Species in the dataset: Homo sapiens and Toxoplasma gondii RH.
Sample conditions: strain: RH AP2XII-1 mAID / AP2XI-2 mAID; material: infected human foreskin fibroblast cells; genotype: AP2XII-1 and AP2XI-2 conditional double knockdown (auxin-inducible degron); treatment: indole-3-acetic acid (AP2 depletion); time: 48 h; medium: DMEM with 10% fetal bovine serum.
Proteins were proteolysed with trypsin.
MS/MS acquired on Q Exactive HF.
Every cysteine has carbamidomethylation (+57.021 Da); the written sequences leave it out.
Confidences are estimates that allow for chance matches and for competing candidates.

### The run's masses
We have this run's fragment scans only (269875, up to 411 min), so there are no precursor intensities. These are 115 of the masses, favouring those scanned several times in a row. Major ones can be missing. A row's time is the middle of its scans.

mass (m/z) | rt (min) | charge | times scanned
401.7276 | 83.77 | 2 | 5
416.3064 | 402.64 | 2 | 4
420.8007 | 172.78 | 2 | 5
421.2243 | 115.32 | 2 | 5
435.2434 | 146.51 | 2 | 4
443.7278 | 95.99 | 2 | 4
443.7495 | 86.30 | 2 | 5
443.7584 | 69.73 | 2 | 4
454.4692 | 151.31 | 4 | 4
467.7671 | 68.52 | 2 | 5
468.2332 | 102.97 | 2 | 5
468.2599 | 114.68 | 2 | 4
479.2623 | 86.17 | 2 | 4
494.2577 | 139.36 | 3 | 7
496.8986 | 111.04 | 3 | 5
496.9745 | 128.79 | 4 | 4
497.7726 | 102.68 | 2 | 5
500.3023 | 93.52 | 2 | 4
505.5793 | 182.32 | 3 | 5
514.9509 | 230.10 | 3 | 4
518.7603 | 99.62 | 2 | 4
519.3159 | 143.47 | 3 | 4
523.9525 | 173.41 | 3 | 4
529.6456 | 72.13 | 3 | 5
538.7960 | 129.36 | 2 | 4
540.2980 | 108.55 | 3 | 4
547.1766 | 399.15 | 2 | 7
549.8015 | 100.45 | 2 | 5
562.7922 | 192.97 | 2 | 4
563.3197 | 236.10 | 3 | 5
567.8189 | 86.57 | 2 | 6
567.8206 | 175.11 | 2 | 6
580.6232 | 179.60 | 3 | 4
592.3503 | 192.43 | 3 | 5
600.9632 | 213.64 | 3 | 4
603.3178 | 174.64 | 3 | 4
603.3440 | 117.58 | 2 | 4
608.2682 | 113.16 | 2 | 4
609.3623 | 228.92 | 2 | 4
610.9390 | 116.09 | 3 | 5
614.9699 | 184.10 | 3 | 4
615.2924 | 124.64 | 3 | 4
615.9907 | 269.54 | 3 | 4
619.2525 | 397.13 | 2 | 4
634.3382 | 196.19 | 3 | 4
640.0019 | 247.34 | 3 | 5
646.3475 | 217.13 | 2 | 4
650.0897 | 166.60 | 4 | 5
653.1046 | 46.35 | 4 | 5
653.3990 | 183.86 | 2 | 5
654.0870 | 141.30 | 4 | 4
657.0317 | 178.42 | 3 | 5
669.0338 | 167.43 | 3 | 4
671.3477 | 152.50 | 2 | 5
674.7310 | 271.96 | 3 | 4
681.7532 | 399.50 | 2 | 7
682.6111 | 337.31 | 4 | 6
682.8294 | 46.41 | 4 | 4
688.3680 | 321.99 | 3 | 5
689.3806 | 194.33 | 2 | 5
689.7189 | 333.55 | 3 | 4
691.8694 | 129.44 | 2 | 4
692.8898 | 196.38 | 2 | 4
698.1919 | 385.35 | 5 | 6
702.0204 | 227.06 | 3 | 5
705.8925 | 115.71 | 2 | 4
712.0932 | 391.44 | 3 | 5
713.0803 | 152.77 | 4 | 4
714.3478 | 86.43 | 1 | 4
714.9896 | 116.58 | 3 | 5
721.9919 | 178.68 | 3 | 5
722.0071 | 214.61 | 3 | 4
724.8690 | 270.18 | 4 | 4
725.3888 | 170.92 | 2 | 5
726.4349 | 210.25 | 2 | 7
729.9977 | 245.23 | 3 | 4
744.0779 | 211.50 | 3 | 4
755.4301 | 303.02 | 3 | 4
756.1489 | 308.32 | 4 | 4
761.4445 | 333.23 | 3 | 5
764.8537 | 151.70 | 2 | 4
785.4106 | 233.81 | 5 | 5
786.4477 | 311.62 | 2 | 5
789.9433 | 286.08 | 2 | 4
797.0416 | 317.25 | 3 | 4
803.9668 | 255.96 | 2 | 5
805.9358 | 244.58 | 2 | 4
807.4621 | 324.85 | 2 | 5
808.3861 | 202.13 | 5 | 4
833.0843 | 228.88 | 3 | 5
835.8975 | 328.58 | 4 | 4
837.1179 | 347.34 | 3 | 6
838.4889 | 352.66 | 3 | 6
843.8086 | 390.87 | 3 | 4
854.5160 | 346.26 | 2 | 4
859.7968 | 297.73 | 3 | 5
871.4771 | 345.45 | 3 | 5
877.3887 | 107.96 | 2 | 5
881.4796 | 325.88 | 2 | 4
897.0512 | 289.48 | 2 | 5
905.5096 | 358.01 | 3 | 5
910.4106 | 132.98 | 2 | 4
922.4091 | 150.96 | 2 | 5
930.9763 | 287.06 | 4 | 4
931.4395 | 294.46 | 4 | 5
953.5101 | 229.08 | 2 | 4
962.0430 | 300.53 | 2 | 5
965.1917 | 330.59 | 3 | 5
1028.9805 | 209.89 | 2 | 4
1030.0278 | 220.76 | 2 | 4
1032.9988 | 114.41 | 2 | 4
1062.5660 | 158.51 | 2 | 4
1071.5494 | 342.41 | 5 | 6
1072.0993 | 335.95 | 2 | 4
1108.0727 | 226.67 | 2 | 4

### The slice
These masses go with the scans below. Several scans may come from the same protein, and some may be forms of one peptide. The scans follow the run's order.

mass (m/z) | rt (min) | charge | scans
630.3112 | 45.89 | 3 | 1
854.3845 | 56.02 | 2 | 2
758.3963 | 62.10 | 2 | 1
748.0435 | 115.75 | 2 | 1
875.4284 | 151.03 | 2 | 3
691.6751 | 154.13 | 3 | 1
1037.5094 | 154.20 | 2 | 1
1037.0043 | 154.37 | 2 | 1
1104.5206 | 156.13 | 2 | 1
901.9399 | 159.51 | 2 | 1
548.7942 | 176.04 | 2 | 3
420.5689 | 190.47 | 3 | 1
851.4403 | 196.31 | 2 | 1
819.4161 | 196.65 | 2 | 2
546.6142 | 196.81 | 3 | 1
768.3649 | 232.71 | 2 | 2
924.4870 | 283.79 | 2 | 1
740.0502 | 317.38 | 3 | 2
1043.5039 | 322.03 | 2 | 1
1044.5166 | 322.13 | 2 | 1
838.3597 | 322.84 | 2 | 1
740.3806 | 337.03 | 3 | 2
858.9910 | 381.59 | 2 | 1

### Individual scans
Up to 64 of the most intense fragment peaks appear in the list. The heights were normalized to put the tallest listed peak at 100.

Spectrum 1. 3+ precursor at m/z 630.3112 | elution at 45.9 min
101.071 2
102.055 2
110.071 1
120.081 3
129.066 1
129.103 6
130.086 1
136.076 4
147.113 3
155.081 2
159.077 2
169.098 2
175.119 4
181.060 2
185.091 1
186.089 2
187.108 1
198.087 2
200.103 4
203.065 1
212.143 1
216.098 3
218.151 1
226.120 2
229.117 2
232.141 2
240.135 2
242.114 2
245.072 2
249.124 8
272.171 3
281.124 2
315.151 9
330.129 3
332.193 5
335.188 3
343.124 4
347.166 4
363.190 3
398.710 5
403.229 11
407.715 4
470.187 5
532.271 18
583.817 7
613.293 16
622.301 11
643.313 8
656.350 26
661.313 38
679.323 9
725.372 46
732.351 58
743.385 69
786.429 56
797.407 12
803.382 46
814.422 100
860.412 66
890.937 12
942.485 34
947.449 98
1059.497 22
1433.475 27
Peak identities: y1 +K at 147.113 | y2 +A at 218.151 | y3 +N at 332.193 | y4 +A at 403.229 | y5 +E at 532.271 | y6 +E at 661.313 | y7 +A at 732.351 | y8 +A at 803.382 | y9 +G at 860.412 | y10 +S at 947.449 | b6 at 656.350 | b7 +S at 743.385 | b8 +A at 814.422 | b8²⁺ at 407.715 | b9 +Q at 942.485 | b14²⁺ at 679.323 | y1-H2O at 129.103 | y1-NH3 at 130.086 | y6-H2O at 643.313 | b7-H2O at 725.372 | b7-H2O²⁺ at 363.190 | b8-NH3 at 797.407 | b8-H2O²⁺ at 398.710 | a8 at 786.429 | internal-GA at 129.066 | internal-AS at 159.077 | internal-PA at 169.098 | internal-AN at 186.089 | internal-QS-H2O at 198.087 | internal-AQ at 200.103 | internal-QS at 216.098 | internal-PAA at 240.135 | internal-AEE at 330.129 | imm. Q at 101.071 | imm. E at 102.055 | imm. Y at 136.076
Best candidate: YPRPAASAQSGAAEEANAK
ID confidence: confident
Protein: Coatomer subunit zeta (TGRH88_032840, A0A7J6K6Z9, Toxoplasma gondii)

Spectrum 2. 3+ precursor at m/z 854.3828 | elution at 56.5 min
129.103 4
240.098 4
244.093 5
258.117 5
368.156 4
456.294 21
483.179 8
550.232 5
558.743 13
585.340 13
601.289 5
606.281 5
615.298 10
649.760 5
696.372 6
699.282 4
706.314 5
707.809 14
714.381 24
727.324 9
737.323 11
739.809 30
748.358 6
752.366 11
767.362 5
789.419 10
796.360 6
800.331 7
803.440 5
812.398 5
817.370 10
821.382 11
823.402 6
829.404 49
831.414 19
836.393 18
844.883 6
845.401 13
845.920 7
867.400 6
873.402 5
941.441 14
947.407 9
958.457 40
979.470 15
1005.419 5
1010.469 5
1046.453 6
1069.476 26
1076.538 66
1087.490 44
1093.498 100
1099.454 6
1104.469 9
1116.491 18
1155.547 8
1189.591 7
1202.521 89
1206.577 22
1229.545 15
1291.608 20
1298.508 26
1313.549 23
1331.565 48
Peak identities: y4 at 456.294 | y5 +E at 585.340 | y6 +E at 714.381 | y7 +D at 829.404 | y8 +E at 958.457 | y9 +E at 1087.490 | y10 +D at 1202.521 | y11 +E at 1331.565 | b5 at 615.298 | b7 +EE at 873.402 | b9 +QD at 1116.491 | b9²⁺ at 558.743 | b10 +L at 1229.545 | b12²⁺ +ED at 737.323 | y6-H2O at 696.372 | y9-H2O at 1069.476 | y11-H2O at 1313.549 | b6-NH3 at 727.324 | b9-NH3 at 1099.454 | b9-NH3²⁺ at 550.232 | b10-H2O²⁺ at 606.281 | a7 at 845.401 | internal-NE at 244.093
Best candidate: KEDKNEEQDLEDEEDEEPLAR selected as M+1
ID confidence: confident
Protein: Transmembrane protein (TGVEG_246580, A0A125YJ88, Toxoplasma gondii)

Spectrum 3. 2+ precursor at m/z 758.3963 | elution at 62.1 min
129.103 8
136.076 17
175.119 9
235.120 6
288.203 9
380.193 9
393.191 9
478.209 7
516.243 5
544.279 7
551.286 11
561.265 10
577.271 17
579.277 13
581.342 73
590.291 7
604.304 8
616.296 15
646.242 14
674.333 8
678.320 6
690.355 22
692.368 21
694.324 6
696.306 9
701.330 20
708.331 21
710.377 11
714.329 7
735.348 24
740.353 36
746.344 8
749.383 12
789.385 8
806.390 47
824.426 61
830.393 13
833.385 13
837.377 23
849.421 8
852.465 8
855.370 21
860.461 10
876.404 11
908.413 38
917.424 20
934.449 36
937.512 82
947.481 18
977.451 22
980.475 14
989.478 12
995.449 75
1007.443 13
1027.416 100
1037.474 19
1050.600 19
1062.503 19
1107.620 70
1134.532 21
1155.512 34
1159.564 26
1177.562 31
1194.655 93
Peak identities: y5 at 581.342 | y6 +E at 710.377 | y7 +N at 824.426 | y8 +I at 937.512 | y9 +L at 1050.600 | y10 +G at 1107.620 | y11 +S at 1194.655 | b6 at 579.277 | b7 +I at 692.368 | y1-H2O at 129.103 | b6-H2O at 561.265 | b8-NH3 at 789.385 | b9-H2O at 917.424 | a6 at 551.286 | prec-H2O²⁺ at 749.383 | internal-NEPH at 478.209 | imm. Y at 136.076
Best candidate: TGYSGLINEPHVTK
ID confidence: confident
Protein: Transmembrane protein (TGVEG_246580, A0A125YJ88, Toxoplasma gondii)

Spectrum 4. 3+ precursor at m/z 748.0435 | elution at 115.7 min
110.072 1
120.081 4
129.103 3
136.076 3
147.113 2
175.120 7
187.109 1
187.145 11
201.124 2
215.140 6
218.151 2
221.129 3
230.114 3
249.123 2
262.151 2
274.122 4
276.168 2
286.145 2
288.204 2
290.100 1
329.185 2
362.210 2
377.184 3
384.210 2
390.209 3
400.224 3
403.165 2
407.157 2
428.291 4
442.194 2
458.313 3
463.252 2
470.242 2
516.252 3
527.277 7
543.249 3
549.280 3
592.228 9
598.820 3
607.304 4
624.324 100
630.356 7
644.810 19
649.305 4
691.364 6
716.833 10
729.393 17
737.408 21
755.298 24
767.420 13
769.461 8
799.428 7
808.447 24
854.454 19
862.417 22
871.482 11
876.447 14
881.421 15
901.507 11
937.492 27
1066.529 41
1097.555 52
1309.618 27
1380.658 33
Peak identities: y1 +R at 175.120 | y2 +S at 262.151 | y3 +Q at 390.209 | y4 +H at 527.277 | y5 +P at 624.324 | y6 +L at 737.408 | y7 +A at 808.447 | y8 +E at 937.492 | y9 +E at 1066.529 | y11 +NE at 1309.618 | y12 +A at 1380.658 | b2 +TI at 215.140 | b3 +F at 362.210 | b4 +T at 463.252 | y5-NH3 at 607.304 | y16-H2O²⁺ at 881.421 | a2 at 187.145 | internal-FT-CO at 221.129 | internal-TQ at 230.114 | internal-FT at 249.123 | internal-TQV at 329.185 | internal-FTQ at 377.184 | internal-TQVA at 400.224 | imm. H at 110.072 | imm. F at 120.081
Best candidate: TIFTQVATANEEEALPHQSR
ID confidence: confident
Protein: Adaptin n terminal region domain-containing protein (BN1205_052500, V5B2N2, Toxoplasma gondii)

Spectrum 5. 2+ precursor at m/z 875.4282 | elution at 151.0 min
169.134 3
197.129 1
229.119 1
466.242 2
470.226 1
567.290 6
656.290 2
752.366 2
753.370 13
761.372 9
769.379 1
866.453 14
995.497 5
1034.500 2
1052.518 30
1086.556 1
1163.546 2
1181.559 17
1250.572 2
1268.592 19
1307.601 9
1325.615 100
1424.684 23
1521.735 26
Peak identities: y4 at 466.242 | y5 +T at 567.290 | y6 +W at 753.370 | y7 +L at 866.453 | y8 +E at 995.497 | y9 +G at 1052.518 | y10 +E at 1181.559 | y11 +S at 1268.592 | y12 +G at 1325.615 | y13 +V at 1424.684 | y14 +P at 1521.735 | y14²⁺ at 761.372 | b2 +VE at 229.119 | y9-H2O at 1034.500 | y10-H2O at 1163.546 | y11-H2O at 1250.572 | y12-H2O at 1307.601 | y14-H2O²⁺ at 752.366 | internal-PV-CO at 169.134 | internal-PV at 197.129 | internal-PVGSE at 470.226
Best candidate: VEPVGSEGELWTSGFR
ID confidence: confident
Protein: Transmembrane protein (TGVEG_246580, A0A125YJ88, Toxoplasma gondii)

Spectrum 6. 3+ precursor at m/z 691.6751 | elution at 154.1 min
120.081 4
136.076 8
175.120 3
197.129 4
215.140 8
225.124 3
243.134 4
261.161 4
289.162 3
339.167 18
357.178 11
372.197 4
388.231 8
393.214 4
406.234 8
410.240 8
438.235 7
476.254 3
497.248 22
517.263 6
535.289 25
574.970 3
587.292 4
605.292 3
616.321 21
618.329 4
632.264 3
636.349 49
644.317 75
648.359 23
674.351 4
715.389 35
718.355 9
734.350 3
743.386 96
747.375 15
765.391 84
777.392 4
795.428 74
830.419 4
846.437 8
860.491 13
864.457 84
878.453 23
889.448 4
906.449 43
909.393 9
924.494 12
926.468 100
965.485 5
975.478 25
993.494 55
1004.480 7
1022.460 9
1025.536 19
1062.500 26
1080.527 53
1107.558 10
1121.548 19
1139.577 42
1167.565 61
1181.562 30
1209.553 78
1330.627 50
Peak identities: y1 +R at 175.120 | y2 +N at 289.162 | y3 +V at 388.231 | y5 +TF at 636.349 | y6 +E at 765.391 | y7 +V at 864.457 | y10 +SSE at 1167.565 | y11 +Y at 1330.627 | b4 at 497.248 | b5 +F at 644.317 | b6 +V at 743.386 | b6²⁺ at 372.197 | b7 +Y at 906.449 | b10 +SSE at 1209.553 | y6-H2O at 747.375 | b8-H2O at 975.478 | b9-H2O at 1062.500 | a5 at 616.321 | a6 at 715.389 | a7 at 878.453 | a10 at 1181.562 | imm. F at 120.081 | imm. Y at 136.076
Best candidate: REPNFVYSSEVETFVNR
ID confidence: confident
Protein: Transmembrane protein (TGVEG_246580, A0A125YJ88, Toxoplasma gondii)

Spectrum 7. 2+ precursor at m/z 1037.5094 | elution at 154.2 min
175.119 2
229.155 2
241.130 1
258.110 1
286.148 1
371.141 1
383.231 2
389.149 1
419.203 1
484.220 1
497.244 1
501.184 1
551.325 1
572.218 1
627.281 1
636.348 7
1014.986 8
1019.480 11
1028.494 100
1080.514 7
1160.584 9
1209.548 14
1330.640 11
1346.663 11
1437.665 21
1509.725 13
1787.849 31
Peak identities: y1 +R at 175.119 | y5 at 636.348 | y11 at 1330.640 | y15 at 1787.849 | b2 +RE at 286.148 | b4 +PN at 497.244 | b9 at 1080.514 | b10 +E at 1209.548 | b12 +VE at 1437.665 | b5-NH3 at 627.281 | prec-NH3²⁺ at 1028.494
Best candidate: REPNFVYSSEVETFVNR selected as M+1
ID confidence: fairly confident
Protein: Transmembrane protein (TGVEG_246580, A0A125YJ88, Toxoplasma gondii)

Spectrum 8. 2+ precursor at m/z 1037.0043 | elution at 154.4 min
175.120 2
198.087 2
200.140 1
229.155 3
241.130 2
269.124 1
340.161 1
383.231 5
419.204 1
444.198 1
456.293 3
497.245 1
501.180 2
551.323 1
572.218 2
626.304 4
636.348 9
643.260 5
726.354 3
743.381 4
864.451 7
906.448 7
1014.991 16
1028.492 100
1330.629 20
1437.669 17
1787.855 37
The same neutral mass as scan 6, in a different charge state and at about the same time. The peaks in common include scan 6's b4, b6, b7, y1, y5, y7 and y11.
Peak identities: y1 +R at 175.120 | y5 at 636.348 | y7 +VE at 864.451 | y11 at 1330.629 | y15 at 1787.855 | b4 at 497.245 | b6 +FV at 743.381 | b7 +Y at 906.448 | b12 at 1437.669 | b2-NH3 at 269.124 | b5-H2O at 626.304 | b6-NH3 at 726.354 | prec-NH3²⁺ at 1028.492
Best candidate: REPNFVYSSEVETFVNR
ID confidence: fairly confident
Protein: Transmembrane protein (TGVEG_246580, A0A125YJ88, Toxoplasma gondii)

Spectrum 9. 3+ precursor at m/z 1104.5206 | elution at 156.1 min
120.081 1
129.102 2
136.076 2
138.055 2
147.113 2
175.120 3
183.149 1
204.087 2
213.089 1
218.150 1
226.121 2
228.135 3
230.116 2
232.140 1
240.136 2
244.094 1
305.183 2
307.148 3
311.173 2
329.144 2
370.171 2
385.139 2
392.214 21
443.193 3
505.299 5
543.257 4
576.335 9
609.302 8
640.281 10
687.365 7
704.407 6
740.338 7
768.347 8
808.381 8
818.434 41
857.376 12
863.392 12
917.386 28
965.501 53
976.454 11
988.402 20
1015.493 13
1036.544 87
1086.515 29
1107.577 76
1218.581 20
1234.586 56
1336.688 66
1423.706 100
Peak identities: y1 +K at 147.113 | y2 +A at 218.150 | y3 +S at 305.183 | y4 +S at 392.214 | y5 +I at 505.299 | y6 +A at 576.335 | y8 +NQ at 818.434 | y9 +F at 965.501 | y10 +A at 1036.544 | y11 +A at 1107.577 | y13 +TQ at 1336.688 | y14 +S at 1423.706 | b2 +IN at 228.135 | b9 at 988.402 | y1-H2O at 129.102 | y7-NH3 at 687.365 | internal-TQ at 230.116 | internal-QD at 244.094 | internal-EAAG at 329.144 | imm. F at 120.081
Best candidate: INMQDDEAAGASGAGAGGEALSTQAAFNQAISSAK selected as M+2
ID confidence: fairly confident
Protein: Coatomer subunit zeta (TGRH88_032840, A0A7J6K6Z9, Toxoplasma gondii)

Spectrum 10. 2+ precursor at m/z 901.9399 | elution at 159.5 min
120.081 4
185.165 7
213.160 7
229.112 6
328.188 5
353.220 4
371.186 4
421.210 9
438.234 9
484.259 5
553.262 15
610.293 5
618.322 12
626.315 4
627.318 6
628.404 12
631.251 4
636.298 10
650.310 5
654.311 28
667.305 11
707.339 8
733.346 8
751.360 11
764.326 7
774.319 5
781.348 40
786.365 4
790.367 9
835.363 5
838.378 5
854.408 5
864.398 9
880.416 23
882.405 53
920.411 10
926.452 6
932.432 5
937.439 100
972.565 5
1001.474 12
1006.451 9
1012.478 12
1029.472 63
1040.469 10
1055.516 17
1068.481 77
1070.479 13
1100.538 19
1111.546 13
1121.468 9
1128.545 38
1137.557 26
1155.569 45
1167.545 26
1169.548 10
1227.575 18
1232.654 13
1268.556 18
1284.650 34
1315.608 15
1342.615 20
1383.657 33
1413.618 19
Peak identities: y9 at 1055.516 | y11 +GD at 1227.575 | y12 +D at 1342.615 | y13 +A at 1413.618 | b9 at 1040.469
Best candidate: LLYADGDEYLMISGSR
ID confidence: fairly confident
Protein: Transmembrane protein (TGVEG_246580, A0A125YJ88, Toxoplasma gondii)

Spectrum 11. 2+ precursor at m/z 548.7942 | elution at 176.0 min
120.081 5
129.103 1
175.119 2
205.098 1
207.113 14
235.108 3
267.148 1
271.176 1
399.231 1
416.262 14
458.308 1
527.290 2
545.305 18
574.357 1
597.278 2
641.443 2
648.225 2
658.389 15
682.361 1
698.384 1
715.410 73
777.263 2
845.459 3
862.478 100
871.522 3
Peak identities: y1 +R at 175.119 | y4 +GAL at 416.262 | y5 +E at 545.305 | y6 +L at 658.389 | y7 +G at 715.410 | y8 +F at 862.478 | b2 +SF at 235.108 | y2-NH3 at 271.176 | y5-H2O at 527.290 | y7-NH3 at 698.384 | y8-NH3 at 845.459 | a2 at 207.113 | internal-FG at 205.098 | imm. F at 120.081
Best candidate: SFFGLEGALR
ID confidence: confident
Protein: Transmembrane protein (TGVEG_246580, A0A125YJ88, Toxoplasma gondii)

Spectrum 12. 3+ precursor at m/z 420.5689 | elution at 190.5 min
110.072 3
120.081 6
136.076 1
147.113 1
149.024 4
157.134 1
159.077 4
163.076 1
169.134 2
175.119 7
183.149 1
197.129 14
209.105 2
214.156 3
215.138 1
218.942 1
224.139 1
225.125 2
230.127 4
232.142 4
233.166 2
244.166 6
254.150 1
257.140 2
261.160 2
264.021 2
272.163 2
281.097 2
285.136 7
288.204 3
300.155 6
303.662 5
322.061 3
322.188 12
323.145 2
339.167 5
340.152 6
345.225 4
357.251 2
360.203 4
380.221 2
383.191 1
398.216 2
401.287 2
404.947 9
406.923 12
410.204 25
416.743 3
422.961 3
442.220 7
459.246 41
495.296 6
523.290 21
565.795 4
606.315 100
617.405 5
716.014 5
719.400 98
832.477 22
Peak identities: y1 +R at 175.119 | y2 +F at 322.188 | y3 +H at 459.246 | y3²⁺ at 230.127 | y4 +F at 606.315 | y4²⁺ at 303.662 | y5 +L at 719.400 | y5²⁺ at 360.203 | y6 +L at 832.477 | y6²⁺ at 416.743 | y3-NH3 at 442.220 | b2-H2O at 224.139 | b2-NH3 at 225.125 | b3-H2O at 339.167 | b3-NH3 at 340.152 | b4-H2O at 410.204 | b5-H2O at 523.290 | a2 at 214.156 | internal-LF-CO at 233.166 | internal-FH-CO at 257.140 | internal-LF at 261.160 | internal-FH at 285.136 | internal-IDA at 300.155 | internal-LFH at 398.216 | imm. H at 110.072 | imm. F at 120.081
Best candidate: QIDALLFHFR
ID confidence: confident
Protein: Adaptin n terminal region domain-containing protein (BN1205_052500, V5B2N2, Toxoplasma gondii)

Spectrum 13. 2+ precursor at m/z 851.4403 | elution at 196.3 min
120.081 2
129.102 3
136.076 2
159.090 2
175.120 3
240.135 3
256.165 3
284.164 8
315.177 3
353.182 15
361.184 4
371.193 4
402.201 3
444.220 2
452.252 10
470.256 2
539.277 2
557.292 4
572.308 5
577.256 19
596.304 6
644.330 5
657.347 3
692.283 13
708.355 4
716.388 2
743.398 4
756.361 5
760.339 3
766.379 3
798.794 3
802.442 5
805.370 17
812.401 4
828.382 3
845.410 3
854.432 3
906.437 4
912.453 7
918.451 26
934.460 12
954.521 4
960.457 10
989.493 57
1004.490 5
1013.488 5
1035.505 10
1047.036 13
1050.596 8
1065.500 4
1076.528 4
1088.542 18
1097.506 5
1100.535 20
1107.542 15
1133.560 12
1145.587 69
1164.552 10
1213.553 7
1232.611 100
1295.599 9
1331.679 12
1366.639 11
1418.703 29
Peak identities: y1 +R at 175.120 | y3 +GE at 361.184 | y5 +SE at 577.256 | y6 +D at 692.283 | y7 +L at 805.370 | y8 +L at 918.451 | y9 +A at 989.493 | y10 +V at 1088.542 | y11 +G at 1145.587 | y12 +S at 1232.611 | y13 +V at 1331.679 | y14 +S at 1418.703 | b3 +(+42.01)-AGL at 284.164 | b4 +S at 371.193 | b5 +V at 470.256 | b6 +S at 557.292 | y13-H2O²⁺ at 657.347 | b4-H2O at 353.182 | b5-H2O at 452.252 | b6-H2O at 539.277 | b7-H2O at 596.304 | a3 at 256.165
Best candidate: (+42.01)-AGLSVSGVALLDSEGER
ID confidence: confident
Protein: Coatomer subunit zeta (TGRH88_032840, A0A7J6K6Z9, Toxoplasma gondii)

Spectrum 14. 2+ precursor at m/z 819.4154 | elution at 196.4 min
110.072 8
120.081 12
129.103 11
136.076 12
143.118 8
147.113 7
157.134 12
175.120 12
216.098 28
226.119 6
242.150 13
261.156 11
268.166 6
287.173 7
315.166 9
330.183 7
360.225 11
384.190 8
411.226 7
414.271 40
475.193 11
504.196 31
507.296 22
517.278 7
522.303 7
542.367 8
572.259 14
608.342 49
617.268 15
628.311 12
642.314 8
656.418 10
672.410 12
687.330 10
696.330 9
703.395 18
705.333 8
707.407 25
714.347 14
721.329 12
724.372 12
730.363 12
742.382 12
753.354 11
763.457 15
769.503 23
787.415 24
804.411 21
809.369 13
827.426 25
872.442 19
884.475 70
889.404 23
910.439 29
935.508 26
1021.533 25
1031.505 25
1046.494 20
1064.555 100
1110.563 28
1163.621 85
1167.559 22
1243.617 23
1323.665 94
Peak identities: y1 +K at 147.113 | y2 +N at 261.156 | y3 +V at 360.225 | y4 +F at 507.296 | y5 +T at 608.342 | y6 +V at 707.407 | y9 +EDI at 1064.555 | y10 +V at 1163.621 | y11 +C at 1323.665 | b3 +SGA at 216.098 | b4 +V at 315.166 | b5 +C at 475.193 | y1-H2O at 129.103 | a4 at 287.173 | imm. F at 120.081
Best candidate: SGAVCVEDIVTFVNK
ID confidence: confident
Protein: Transmembrane protein (TGVEG_246580, A0A125YJ88, Toxoplasma gondii)

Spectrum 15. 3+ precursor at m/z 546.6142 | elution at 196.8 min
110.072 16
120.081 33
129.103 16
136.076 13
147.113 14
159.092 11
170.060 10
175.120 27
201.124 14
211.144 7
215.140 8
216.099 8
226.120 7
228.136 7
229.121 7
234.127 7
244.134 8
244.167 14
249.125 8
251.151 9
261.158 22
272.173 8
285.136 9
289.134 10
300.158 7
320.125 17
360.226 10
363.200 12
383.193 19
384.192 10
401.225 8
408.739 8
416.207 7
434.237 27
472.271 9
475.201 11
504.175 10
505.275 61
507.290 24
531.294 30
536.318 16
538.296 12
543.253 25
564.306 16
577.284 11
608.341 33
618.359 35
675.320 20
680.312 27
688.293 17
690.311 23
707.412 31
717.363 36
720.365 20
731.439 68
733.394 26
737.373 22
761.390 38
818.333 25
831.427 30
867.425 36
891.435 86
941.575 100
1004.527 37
The same neutral mass as scan 14, in a different charge state and at about the same time. Recurring here: scan 14's b3, b5, y1, y2, y3, y4, y5 and y6.
Peak identities: y1 +K at 147.113 | y2 +N at 261.158 | y3 +V at 360.226 | y4 +F at 507.290 | y5 +T at 608.341 | y6 +V at 707.412 | b3 +SGA at 216.099 | b5 +VC at 475.201 | b8 +VED at 818.333 | y1-H2O at 129.103 | y2-NH3 at 244.134 | imm. F at 120.081
Best candidate: SGAVCVEDIVTFVNK
ID confidence: confident
Protein: Transmembrane protein (TGVEG_246580, A0A125YJ88, Toxoplasma gondii)

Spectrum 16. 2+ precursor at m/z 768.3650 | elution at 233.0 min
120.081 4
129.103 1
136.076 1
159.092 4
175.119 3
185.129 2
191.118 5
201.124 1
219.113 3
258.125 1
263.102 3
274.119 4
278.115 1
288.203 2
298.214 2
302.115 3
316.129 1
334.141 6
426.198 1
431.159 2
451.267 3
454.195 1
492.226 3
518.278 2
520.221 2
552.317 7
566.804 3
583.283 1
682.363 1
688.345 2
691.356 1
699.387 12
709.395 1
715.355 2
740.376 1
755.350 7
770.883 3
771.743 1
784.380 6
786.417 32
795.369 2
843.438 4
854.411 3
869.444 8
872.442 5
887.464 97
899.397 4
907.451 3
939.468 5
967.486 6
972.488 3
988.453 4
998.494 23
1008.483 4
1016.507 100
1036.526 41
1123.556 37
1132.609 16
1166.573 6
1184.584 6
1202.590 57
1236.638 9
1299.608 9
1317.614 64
Peak identities: y1 +R at 175.119 | y2 +L at 288.203 | y3 +Y at 451.267 | y4 +T at 552.317 | y5 +F at 699.387 | y6 +S at 786.417 | y7 +T at 887.464 | y8 +E at 1016.507 | y9 +W at 1202.590 | y10 +D at 1317.614 | b2 +AF at 219.113 | b3 +D at 334.141 | b4 +W at 520.221 | y5-NH3 at 682.363 | y8-H2O at 998.494 | y9-H2O at 1184.584 | y10-H2O at 1299.608 | b3-H2O at 316.129 | a2 at 191.118 | a4 at 492.226 | internal-FD at 263.102 | internal-DW-CO at 274.119 | internal-DW at 302.115 | internal-DWE at 431.159 | imm. F at 120.081 | imm. Y at 136.076 | imm. W at 159.092
Best candidate: AFDWETSFTYLR
ID confidence: confident
Protein: Transmembrane protein (TGVEG_246580, A0A125YJ88, Toxoplasma gondii)

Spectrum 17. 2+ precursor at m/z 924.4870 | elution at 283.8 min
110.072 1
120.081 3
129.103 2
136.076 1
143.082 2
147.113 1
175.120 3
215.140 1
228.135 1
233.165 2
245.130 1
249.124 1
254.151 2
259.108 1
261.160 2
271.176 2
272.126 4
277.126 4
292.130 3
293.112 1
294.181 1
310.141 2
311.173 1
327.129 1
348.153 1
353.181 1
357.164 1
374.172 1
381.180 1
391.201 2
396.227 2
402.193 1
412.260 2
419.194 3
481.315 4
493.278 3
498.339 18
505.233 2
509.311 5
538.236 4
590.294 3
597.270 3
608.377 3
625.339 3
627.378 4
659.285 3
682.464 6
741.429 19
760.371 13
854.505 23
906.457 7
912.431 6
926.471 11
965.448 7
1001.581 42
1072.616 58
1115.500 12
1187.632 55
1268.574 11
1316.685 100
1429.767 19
Peak identities: y1 +R at 175.120 | y4 +PLL at 498.339 | y5 +E at 627.378 | y6 +N at 741.429 | y7 +L at 854.505 | y8 +F at 1001.581 | y9 +A at 1072.616 | y10 +D at 1187.632 | y11 +E at 1316.685 | y12 +L at 1429.767 | b2 +AA at 143.082 | b3 +E at 272.126 | b4 +F at 419.194 | y2-NH3 at 271.176 | y4-NH3 at 481.315 | a4 at 391.201 | internal-LN at 228.135 | internal-FL-CO at 233.165 | internal-FL at 261.160 | internal-AEF at 348.153 | internal-FLED at 505.233 | imm. F at 120.081
Best candidate: AAEFLEDAFLNEPLLR
ID confidence: confident
Protein: Adaptin n terminal region domain-containing protein (BN1205_052500, V5B2N2, Toxoplasma gondii)

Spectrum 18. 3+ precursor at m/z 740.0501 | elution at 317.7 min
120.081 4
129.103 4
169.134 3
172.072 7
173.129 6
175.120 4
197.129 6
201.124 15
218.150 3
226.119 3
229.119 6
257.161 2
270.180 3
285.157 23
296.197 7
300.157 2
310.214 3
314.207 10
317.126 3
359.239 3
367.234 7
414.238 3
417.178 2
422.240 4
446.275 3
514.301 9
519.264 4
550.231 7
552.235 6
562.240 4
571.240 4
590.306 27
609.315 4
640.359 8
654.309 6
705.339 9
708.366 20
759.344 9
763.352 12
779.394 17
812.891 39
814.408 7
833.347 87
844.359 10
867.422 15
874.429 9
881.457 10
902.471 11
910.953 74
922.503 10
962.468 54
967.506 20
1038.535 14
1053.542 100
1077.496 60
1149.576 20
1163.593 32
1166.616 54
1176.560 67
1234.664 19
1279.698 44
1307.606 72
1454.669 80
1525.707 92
Peak identities: y1 +R at 175.120 | y4 +WSA at 519.264 | y5 +A at 590.306 | y6 +D at 705.339 | y8 +KE at 962.468 | y9 +D at 1077.496 | y10 +V at 1176.560 | y11 +M at 1307.606 | y11²⁺ at 654.309 | y12 +F at 1454.669 | y13 +A at 1525.707 | y13²⁺ at 763.352 | y14²⁺ +V at 812.891 | y16²⁺ +PV at 910.953 | y17²⁺ +L at 967.506 | b2 +NG at 172.072 | b3 +I at 285.157 | a3 at 257.161 | internal-PV-CO at 169.134 | internal-PV at 197.129 | internal-VVA at 270.180 | internal-PVV at 296.197 | internal-LPV at 310.214 | internal-PVVA at 367.234 | internal-PVVAF at 514.301 | imm. F at 120.081
Best candidate: NGILPVVAFMVDKEDAWSAR
ID confidence: confident
Protein: Transmembrane protein (TGVEG_246580, A0A125YJ88, Toxoplasma gondii)

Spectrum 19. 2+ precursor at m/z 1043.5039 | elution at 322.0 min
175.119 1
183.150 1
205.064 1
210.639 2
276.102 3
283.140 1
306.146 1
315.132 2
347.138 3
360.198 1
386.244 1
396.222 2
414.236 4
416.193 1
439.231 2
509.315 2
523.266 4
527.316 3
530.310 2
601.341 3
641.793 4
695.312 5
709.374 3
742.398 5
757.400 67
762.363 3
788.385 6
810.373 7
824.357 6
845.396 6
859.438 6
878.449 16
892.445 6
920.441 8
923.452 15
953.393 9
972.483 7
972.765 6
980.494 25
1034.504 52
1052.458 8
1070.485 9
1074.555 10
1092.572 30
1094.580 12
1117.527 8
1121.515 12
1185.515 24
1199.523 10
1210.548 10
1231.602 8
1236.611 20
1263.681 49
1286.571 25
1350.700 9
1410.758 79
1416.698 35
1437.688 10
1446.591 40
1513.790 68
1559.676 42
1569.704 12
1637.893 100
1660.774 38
Peak identities: y1 +R at 175.119 | y4 +SNF at 523.266 | y6 +GD at 695.312 | y7 +E at 824.357 | y8 +E at 953.393 | y9 +V at 1052.458 | y10 +F at 1199.523 | y11 +S at 1286.571 | y12 +C at 1446.591 | y13 +L at 1559.676 | b5 at 414.236 | b6 +L at 527.316 | b5-H2O at 396.222 | b6-H2O at 509.315 | prec-H2O²⁺ at 1034.504
Best candidate: LSAAALLCSFVEEGDSNFR
ID confidence: confident
Protein: Adaptin n terminal region domain-containing protein (BN1205_052500, V5B2N2, Toxoplasma gondii)

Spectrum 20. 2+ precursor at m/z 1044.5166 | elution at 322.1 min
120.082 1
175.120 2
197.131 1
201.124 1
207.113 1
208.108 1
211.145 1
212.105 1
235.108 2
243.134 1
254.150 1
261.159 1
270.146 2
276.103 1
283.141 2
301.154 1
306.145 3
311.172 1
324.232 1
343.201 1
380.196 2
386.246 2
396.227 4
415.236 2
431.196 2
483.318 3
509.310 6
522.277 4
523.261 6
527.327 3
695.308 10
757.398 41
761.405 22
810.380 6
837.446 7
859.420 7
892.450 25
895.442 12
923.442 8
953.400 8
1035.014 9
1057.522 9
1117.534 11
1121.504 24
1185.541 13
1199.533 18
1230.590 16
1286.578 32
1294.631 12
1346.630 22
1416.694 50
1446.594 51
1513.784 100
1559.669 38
Peak identities: y1 +R at 175.120 | y4 +SNF at 523.261 | y6 +GD at 695.308 | y8 +EE at 953.400 | y10 +FV at 1199.533 | y11 +S at 1286.578 | y12 +C at 1446.594 | y13 +L at 1559.669 | b2 +LS at 201.124 | b4 +AA at 343.201 | b6 +AL at 527.327 | b3-H2O at 254.150 | b5-H2O at 396.227 | b6-H2O at 509.310 | internal-SAAA at 301.154 | imm. F at 120.082
Best candidate: LSAAALLCSFVEEGDSNFR selected as M+2
ID confidence: fairly confident
Protein: Adaptin n terminal region domain-containing protein (BN1205_052500, V5B2N2, Toxoplasma gondii)

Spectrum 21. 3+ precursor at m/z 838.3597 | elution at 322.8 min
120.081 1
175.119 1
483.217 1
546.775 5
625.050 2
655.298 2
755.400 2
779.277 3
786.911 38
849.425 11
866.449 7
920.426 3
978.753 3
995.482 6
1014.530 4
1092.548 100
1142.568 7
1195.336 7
Peak identities: none
Best candidate: unassigned

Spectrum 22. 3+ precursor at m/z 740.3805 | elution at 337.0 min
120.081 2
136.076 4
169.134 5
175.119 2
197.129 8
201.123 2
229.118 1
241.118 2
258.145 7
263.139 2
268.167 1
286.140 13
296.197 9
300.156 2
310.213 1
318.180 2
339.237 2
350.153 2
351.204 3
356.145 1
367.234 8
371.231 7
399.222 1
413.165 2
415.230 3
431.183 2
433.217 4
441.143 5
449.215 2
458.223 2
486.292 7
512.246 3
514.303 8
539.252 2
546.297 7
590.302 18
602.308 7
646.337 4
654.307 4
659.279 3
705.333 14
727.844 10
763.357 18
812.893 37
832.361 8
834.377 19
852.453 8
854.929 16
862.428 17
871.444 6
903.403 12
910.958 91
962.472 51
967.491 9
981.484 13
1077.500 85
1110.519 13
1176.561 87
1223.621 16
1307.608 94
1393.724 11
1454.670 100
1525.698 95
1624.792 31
Against scan 18, the neutral mass is about 0.99 Da heavier. Shared peaks include that scan's y11, y11²⁺, y12, y13, y13²⁺, y14²⁺, y16²⁺ and y17²⁺. Shifted by that mass: that scan's b3 to 286.140.
Peak identities: y1 +R at 175.119 | y5 at 590.302 | y6 +D at 705.333 | y7 +E at 834.377 | y8 +K at 962.472 | y9 +D at 1077.500 | y9²⁺ at 539.252 | y10 +V at 1176.561 | y11 +M at 1307.608 | y11²⁺ at 654.307 | y12 +F at 1454.670 | y12²⁺ at 727.844 | y13 +A at 1525.698 | y13²⁺ at 763.357 | y14 +V at 1624.792 | y14²⁺ at 812.893 | y15²⁺ +V at 862.428 | y16²⁺ +P at 910.958 | y17²⁺ +L at 967.491 | b3 +N(+0.98)GI at 286.140 | b4 +L at 399.222 | a3 at 258.145 | a4 at 371.231 | internal-PV-CO at 169.134 | internal-PV at 197.129 | internal-PVV at 296.197 | internal-LPV at 310.213 | internal-VAF at 318.180 | internal-AFM at 350.153 | internal-PVVA at 367.234 | internal-PVVAF at 514.303 | imm. F at 120.081
Best candidate: N(+0.98)GILPVVAFMVDKEDAWSAR
ID confidence: fairly confident
Protein: Transmembrane protein (TGVEG_246580, A0A125YJ88, Toxoplasma gondii)

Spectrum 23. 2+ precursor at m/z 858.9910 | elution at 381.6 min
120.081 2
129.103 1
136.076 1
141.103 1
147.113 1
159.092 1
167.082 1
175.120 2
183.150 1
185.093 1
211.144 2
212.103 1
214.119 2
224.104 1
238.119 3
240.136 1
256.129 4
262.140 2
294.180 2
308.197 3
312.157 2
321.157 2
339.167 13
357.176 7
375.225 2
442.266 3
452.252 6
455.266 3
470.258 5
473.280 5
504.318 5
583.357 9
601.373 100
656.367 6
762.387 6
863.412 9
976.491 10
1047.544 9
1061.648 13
Peak identities: y1 +K at 147.113 | y2 +F at 294.180 | y4 +PL at 504.318 | y5 +P at 601.373 | y9 at 1061.648 | b2 +PS at 185.093 | b3 +A at 256.129 | b4 +T at 357.176 | b5 +L at 470.258 | y1-H2O at 129.103 | b2-H2O at 167.082 | b3-H2O at 238.119 | b4-H2O at 339.167 | b5-H2O at 452.252 | a5 at 442.266 | internal-LP-CO at 183.150 | internal-LP at 211.144 | internal-LPP at 308.197 | internal-PPLF at 455.266 | imm. F at 120.081 | imm. W at 159.092
Best candidate: PSATLWSFILPPLFK
ID confidence: confident
Protein: Transmembrane protein (TGVEG_246580, A0A125YJ88, Toxoplasma gondii)

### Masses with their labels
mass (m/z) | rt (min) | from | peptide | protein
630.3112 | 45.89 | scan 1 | YPRPAASAQSGAAEEANAK | Coatomer subunit zeta (A0A7J6K6Z9)
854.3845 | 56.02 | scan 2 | KEDKNEEQDLEDEEDEEPLAR selected as M+1 | Transmembrane protein (A0A125YJ88)
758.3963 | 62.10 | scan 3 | TGYSGLINEPHVTK | Transmembrane protein (A0A125YJ88)
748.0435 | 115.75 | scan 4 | TIFTQVATANEEEALPHQSR | Adaptin n terminal region domain-containing protein (V5B2N2)
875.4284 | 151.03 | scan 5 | VEPVGSEGELWTSGFR | Transmembrane protein (A0A125YJ88)
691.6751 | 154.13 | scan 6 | REPNFVYSSEVETFVNR | Transmembrane protein (A0A125YJ88)
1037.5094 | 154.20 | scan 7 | REPNFVYSSEVETFVNR selected as M+1 | Transmembrane protein (A0A125YJ88)
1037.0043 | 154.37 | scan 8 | REPNFVYSSEVETFVNR | Transmembrane protein (A0A125YJ88)
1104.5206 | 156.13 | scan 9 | INMQDDEAAGASGAGAGGEALSTQAAFNQAISSAK selected as M+2 | Coatomer subunit zeta (A0A7J6K6Z9)
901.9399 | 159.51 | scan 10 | LLYADGDEYLMISGSR | Transmembrane protein (A0A125YJ88)
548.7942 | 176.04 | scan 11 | SFFGLEGALR | Transmembrane protein (A0A125YJ88)
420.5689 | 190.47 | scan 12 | QIDALLFHFR | Adaptin n terminal region domain-containing protein (V5B2N2)
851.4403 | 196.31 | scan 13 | (+42.01)-AGLSVSGVALLDSEGER | Coatomer subunit zeta (A0A7J6K6Z9)
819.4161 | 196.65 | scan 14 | SGAVCVEDIVTFVNK | Transmembrane protein (A0A125YJ88)
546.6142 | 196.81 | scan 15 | SGAVCVEDIVTFVNK | Transmembrane protein (A0A125YJ88)
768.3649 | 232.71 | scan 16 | AFDWETSFTYLR | Transmembrane protein (A0A125YJ88)
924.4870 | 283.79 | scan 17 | AAEFLEDAFLNEPLLR | Adaptin n terminal region domain-containing protein (V5B2N2)
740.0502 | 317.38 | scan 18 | NGILPVVAFMVDKEDAWSAR | Transmembrane protein (A0A125YJ88)
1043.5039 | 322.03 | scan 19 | LSAAALLCSFVEEGDSNFR | Adaptin n terminal region domain-containing protein (V5B2N2)
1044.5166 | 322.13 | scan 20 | LSAAALLCSFVEEGDSNFR selected as M+2 | Adaptin n terminal region domain-containing protein (V5B2N2)
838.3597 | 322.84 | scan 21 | unknown | -
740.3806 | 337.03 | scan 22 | N(+0.98)GILPVVAFMVDKEDAWSAR | Transmembrane protein (A0A125YJ88)
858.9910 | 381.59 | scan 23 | PSATLWSFILPPLFK | Transmembrane protein (A0A125YJ88)

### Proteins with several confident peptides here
- Scans 1, 9 and 13: 3 peptides of Coatomer subunit zeta (TGRH88_032840, A0A7J6K6Z9, Toxoplasma gondii). These scans cover residues 2-18, 23-41 and 161-195 of its 207 residues.
- Scans 2, 3, 5, 6, 7, 8, 10, 11, 14, 15, 16, 18, 22 and 23: 10 peptides of Transmembrane protein (TGVEG_246580, A0A125YJ88, Toxoplasma gondii). These scans cover residues 41-72, 129-168, 193-208, 237-263, 272-291 and 359-379 of its 383 residues.
- Scans 4, 12, 17, 19 and 20: 4 peptides of Adaptin n terminal region domain-containing protein (BN1205_052500, V5B2N2, Toxoplasma gondii). These scans cover residues 326-345, 445-463, 626-641 and 663-672 of its 1348 residues.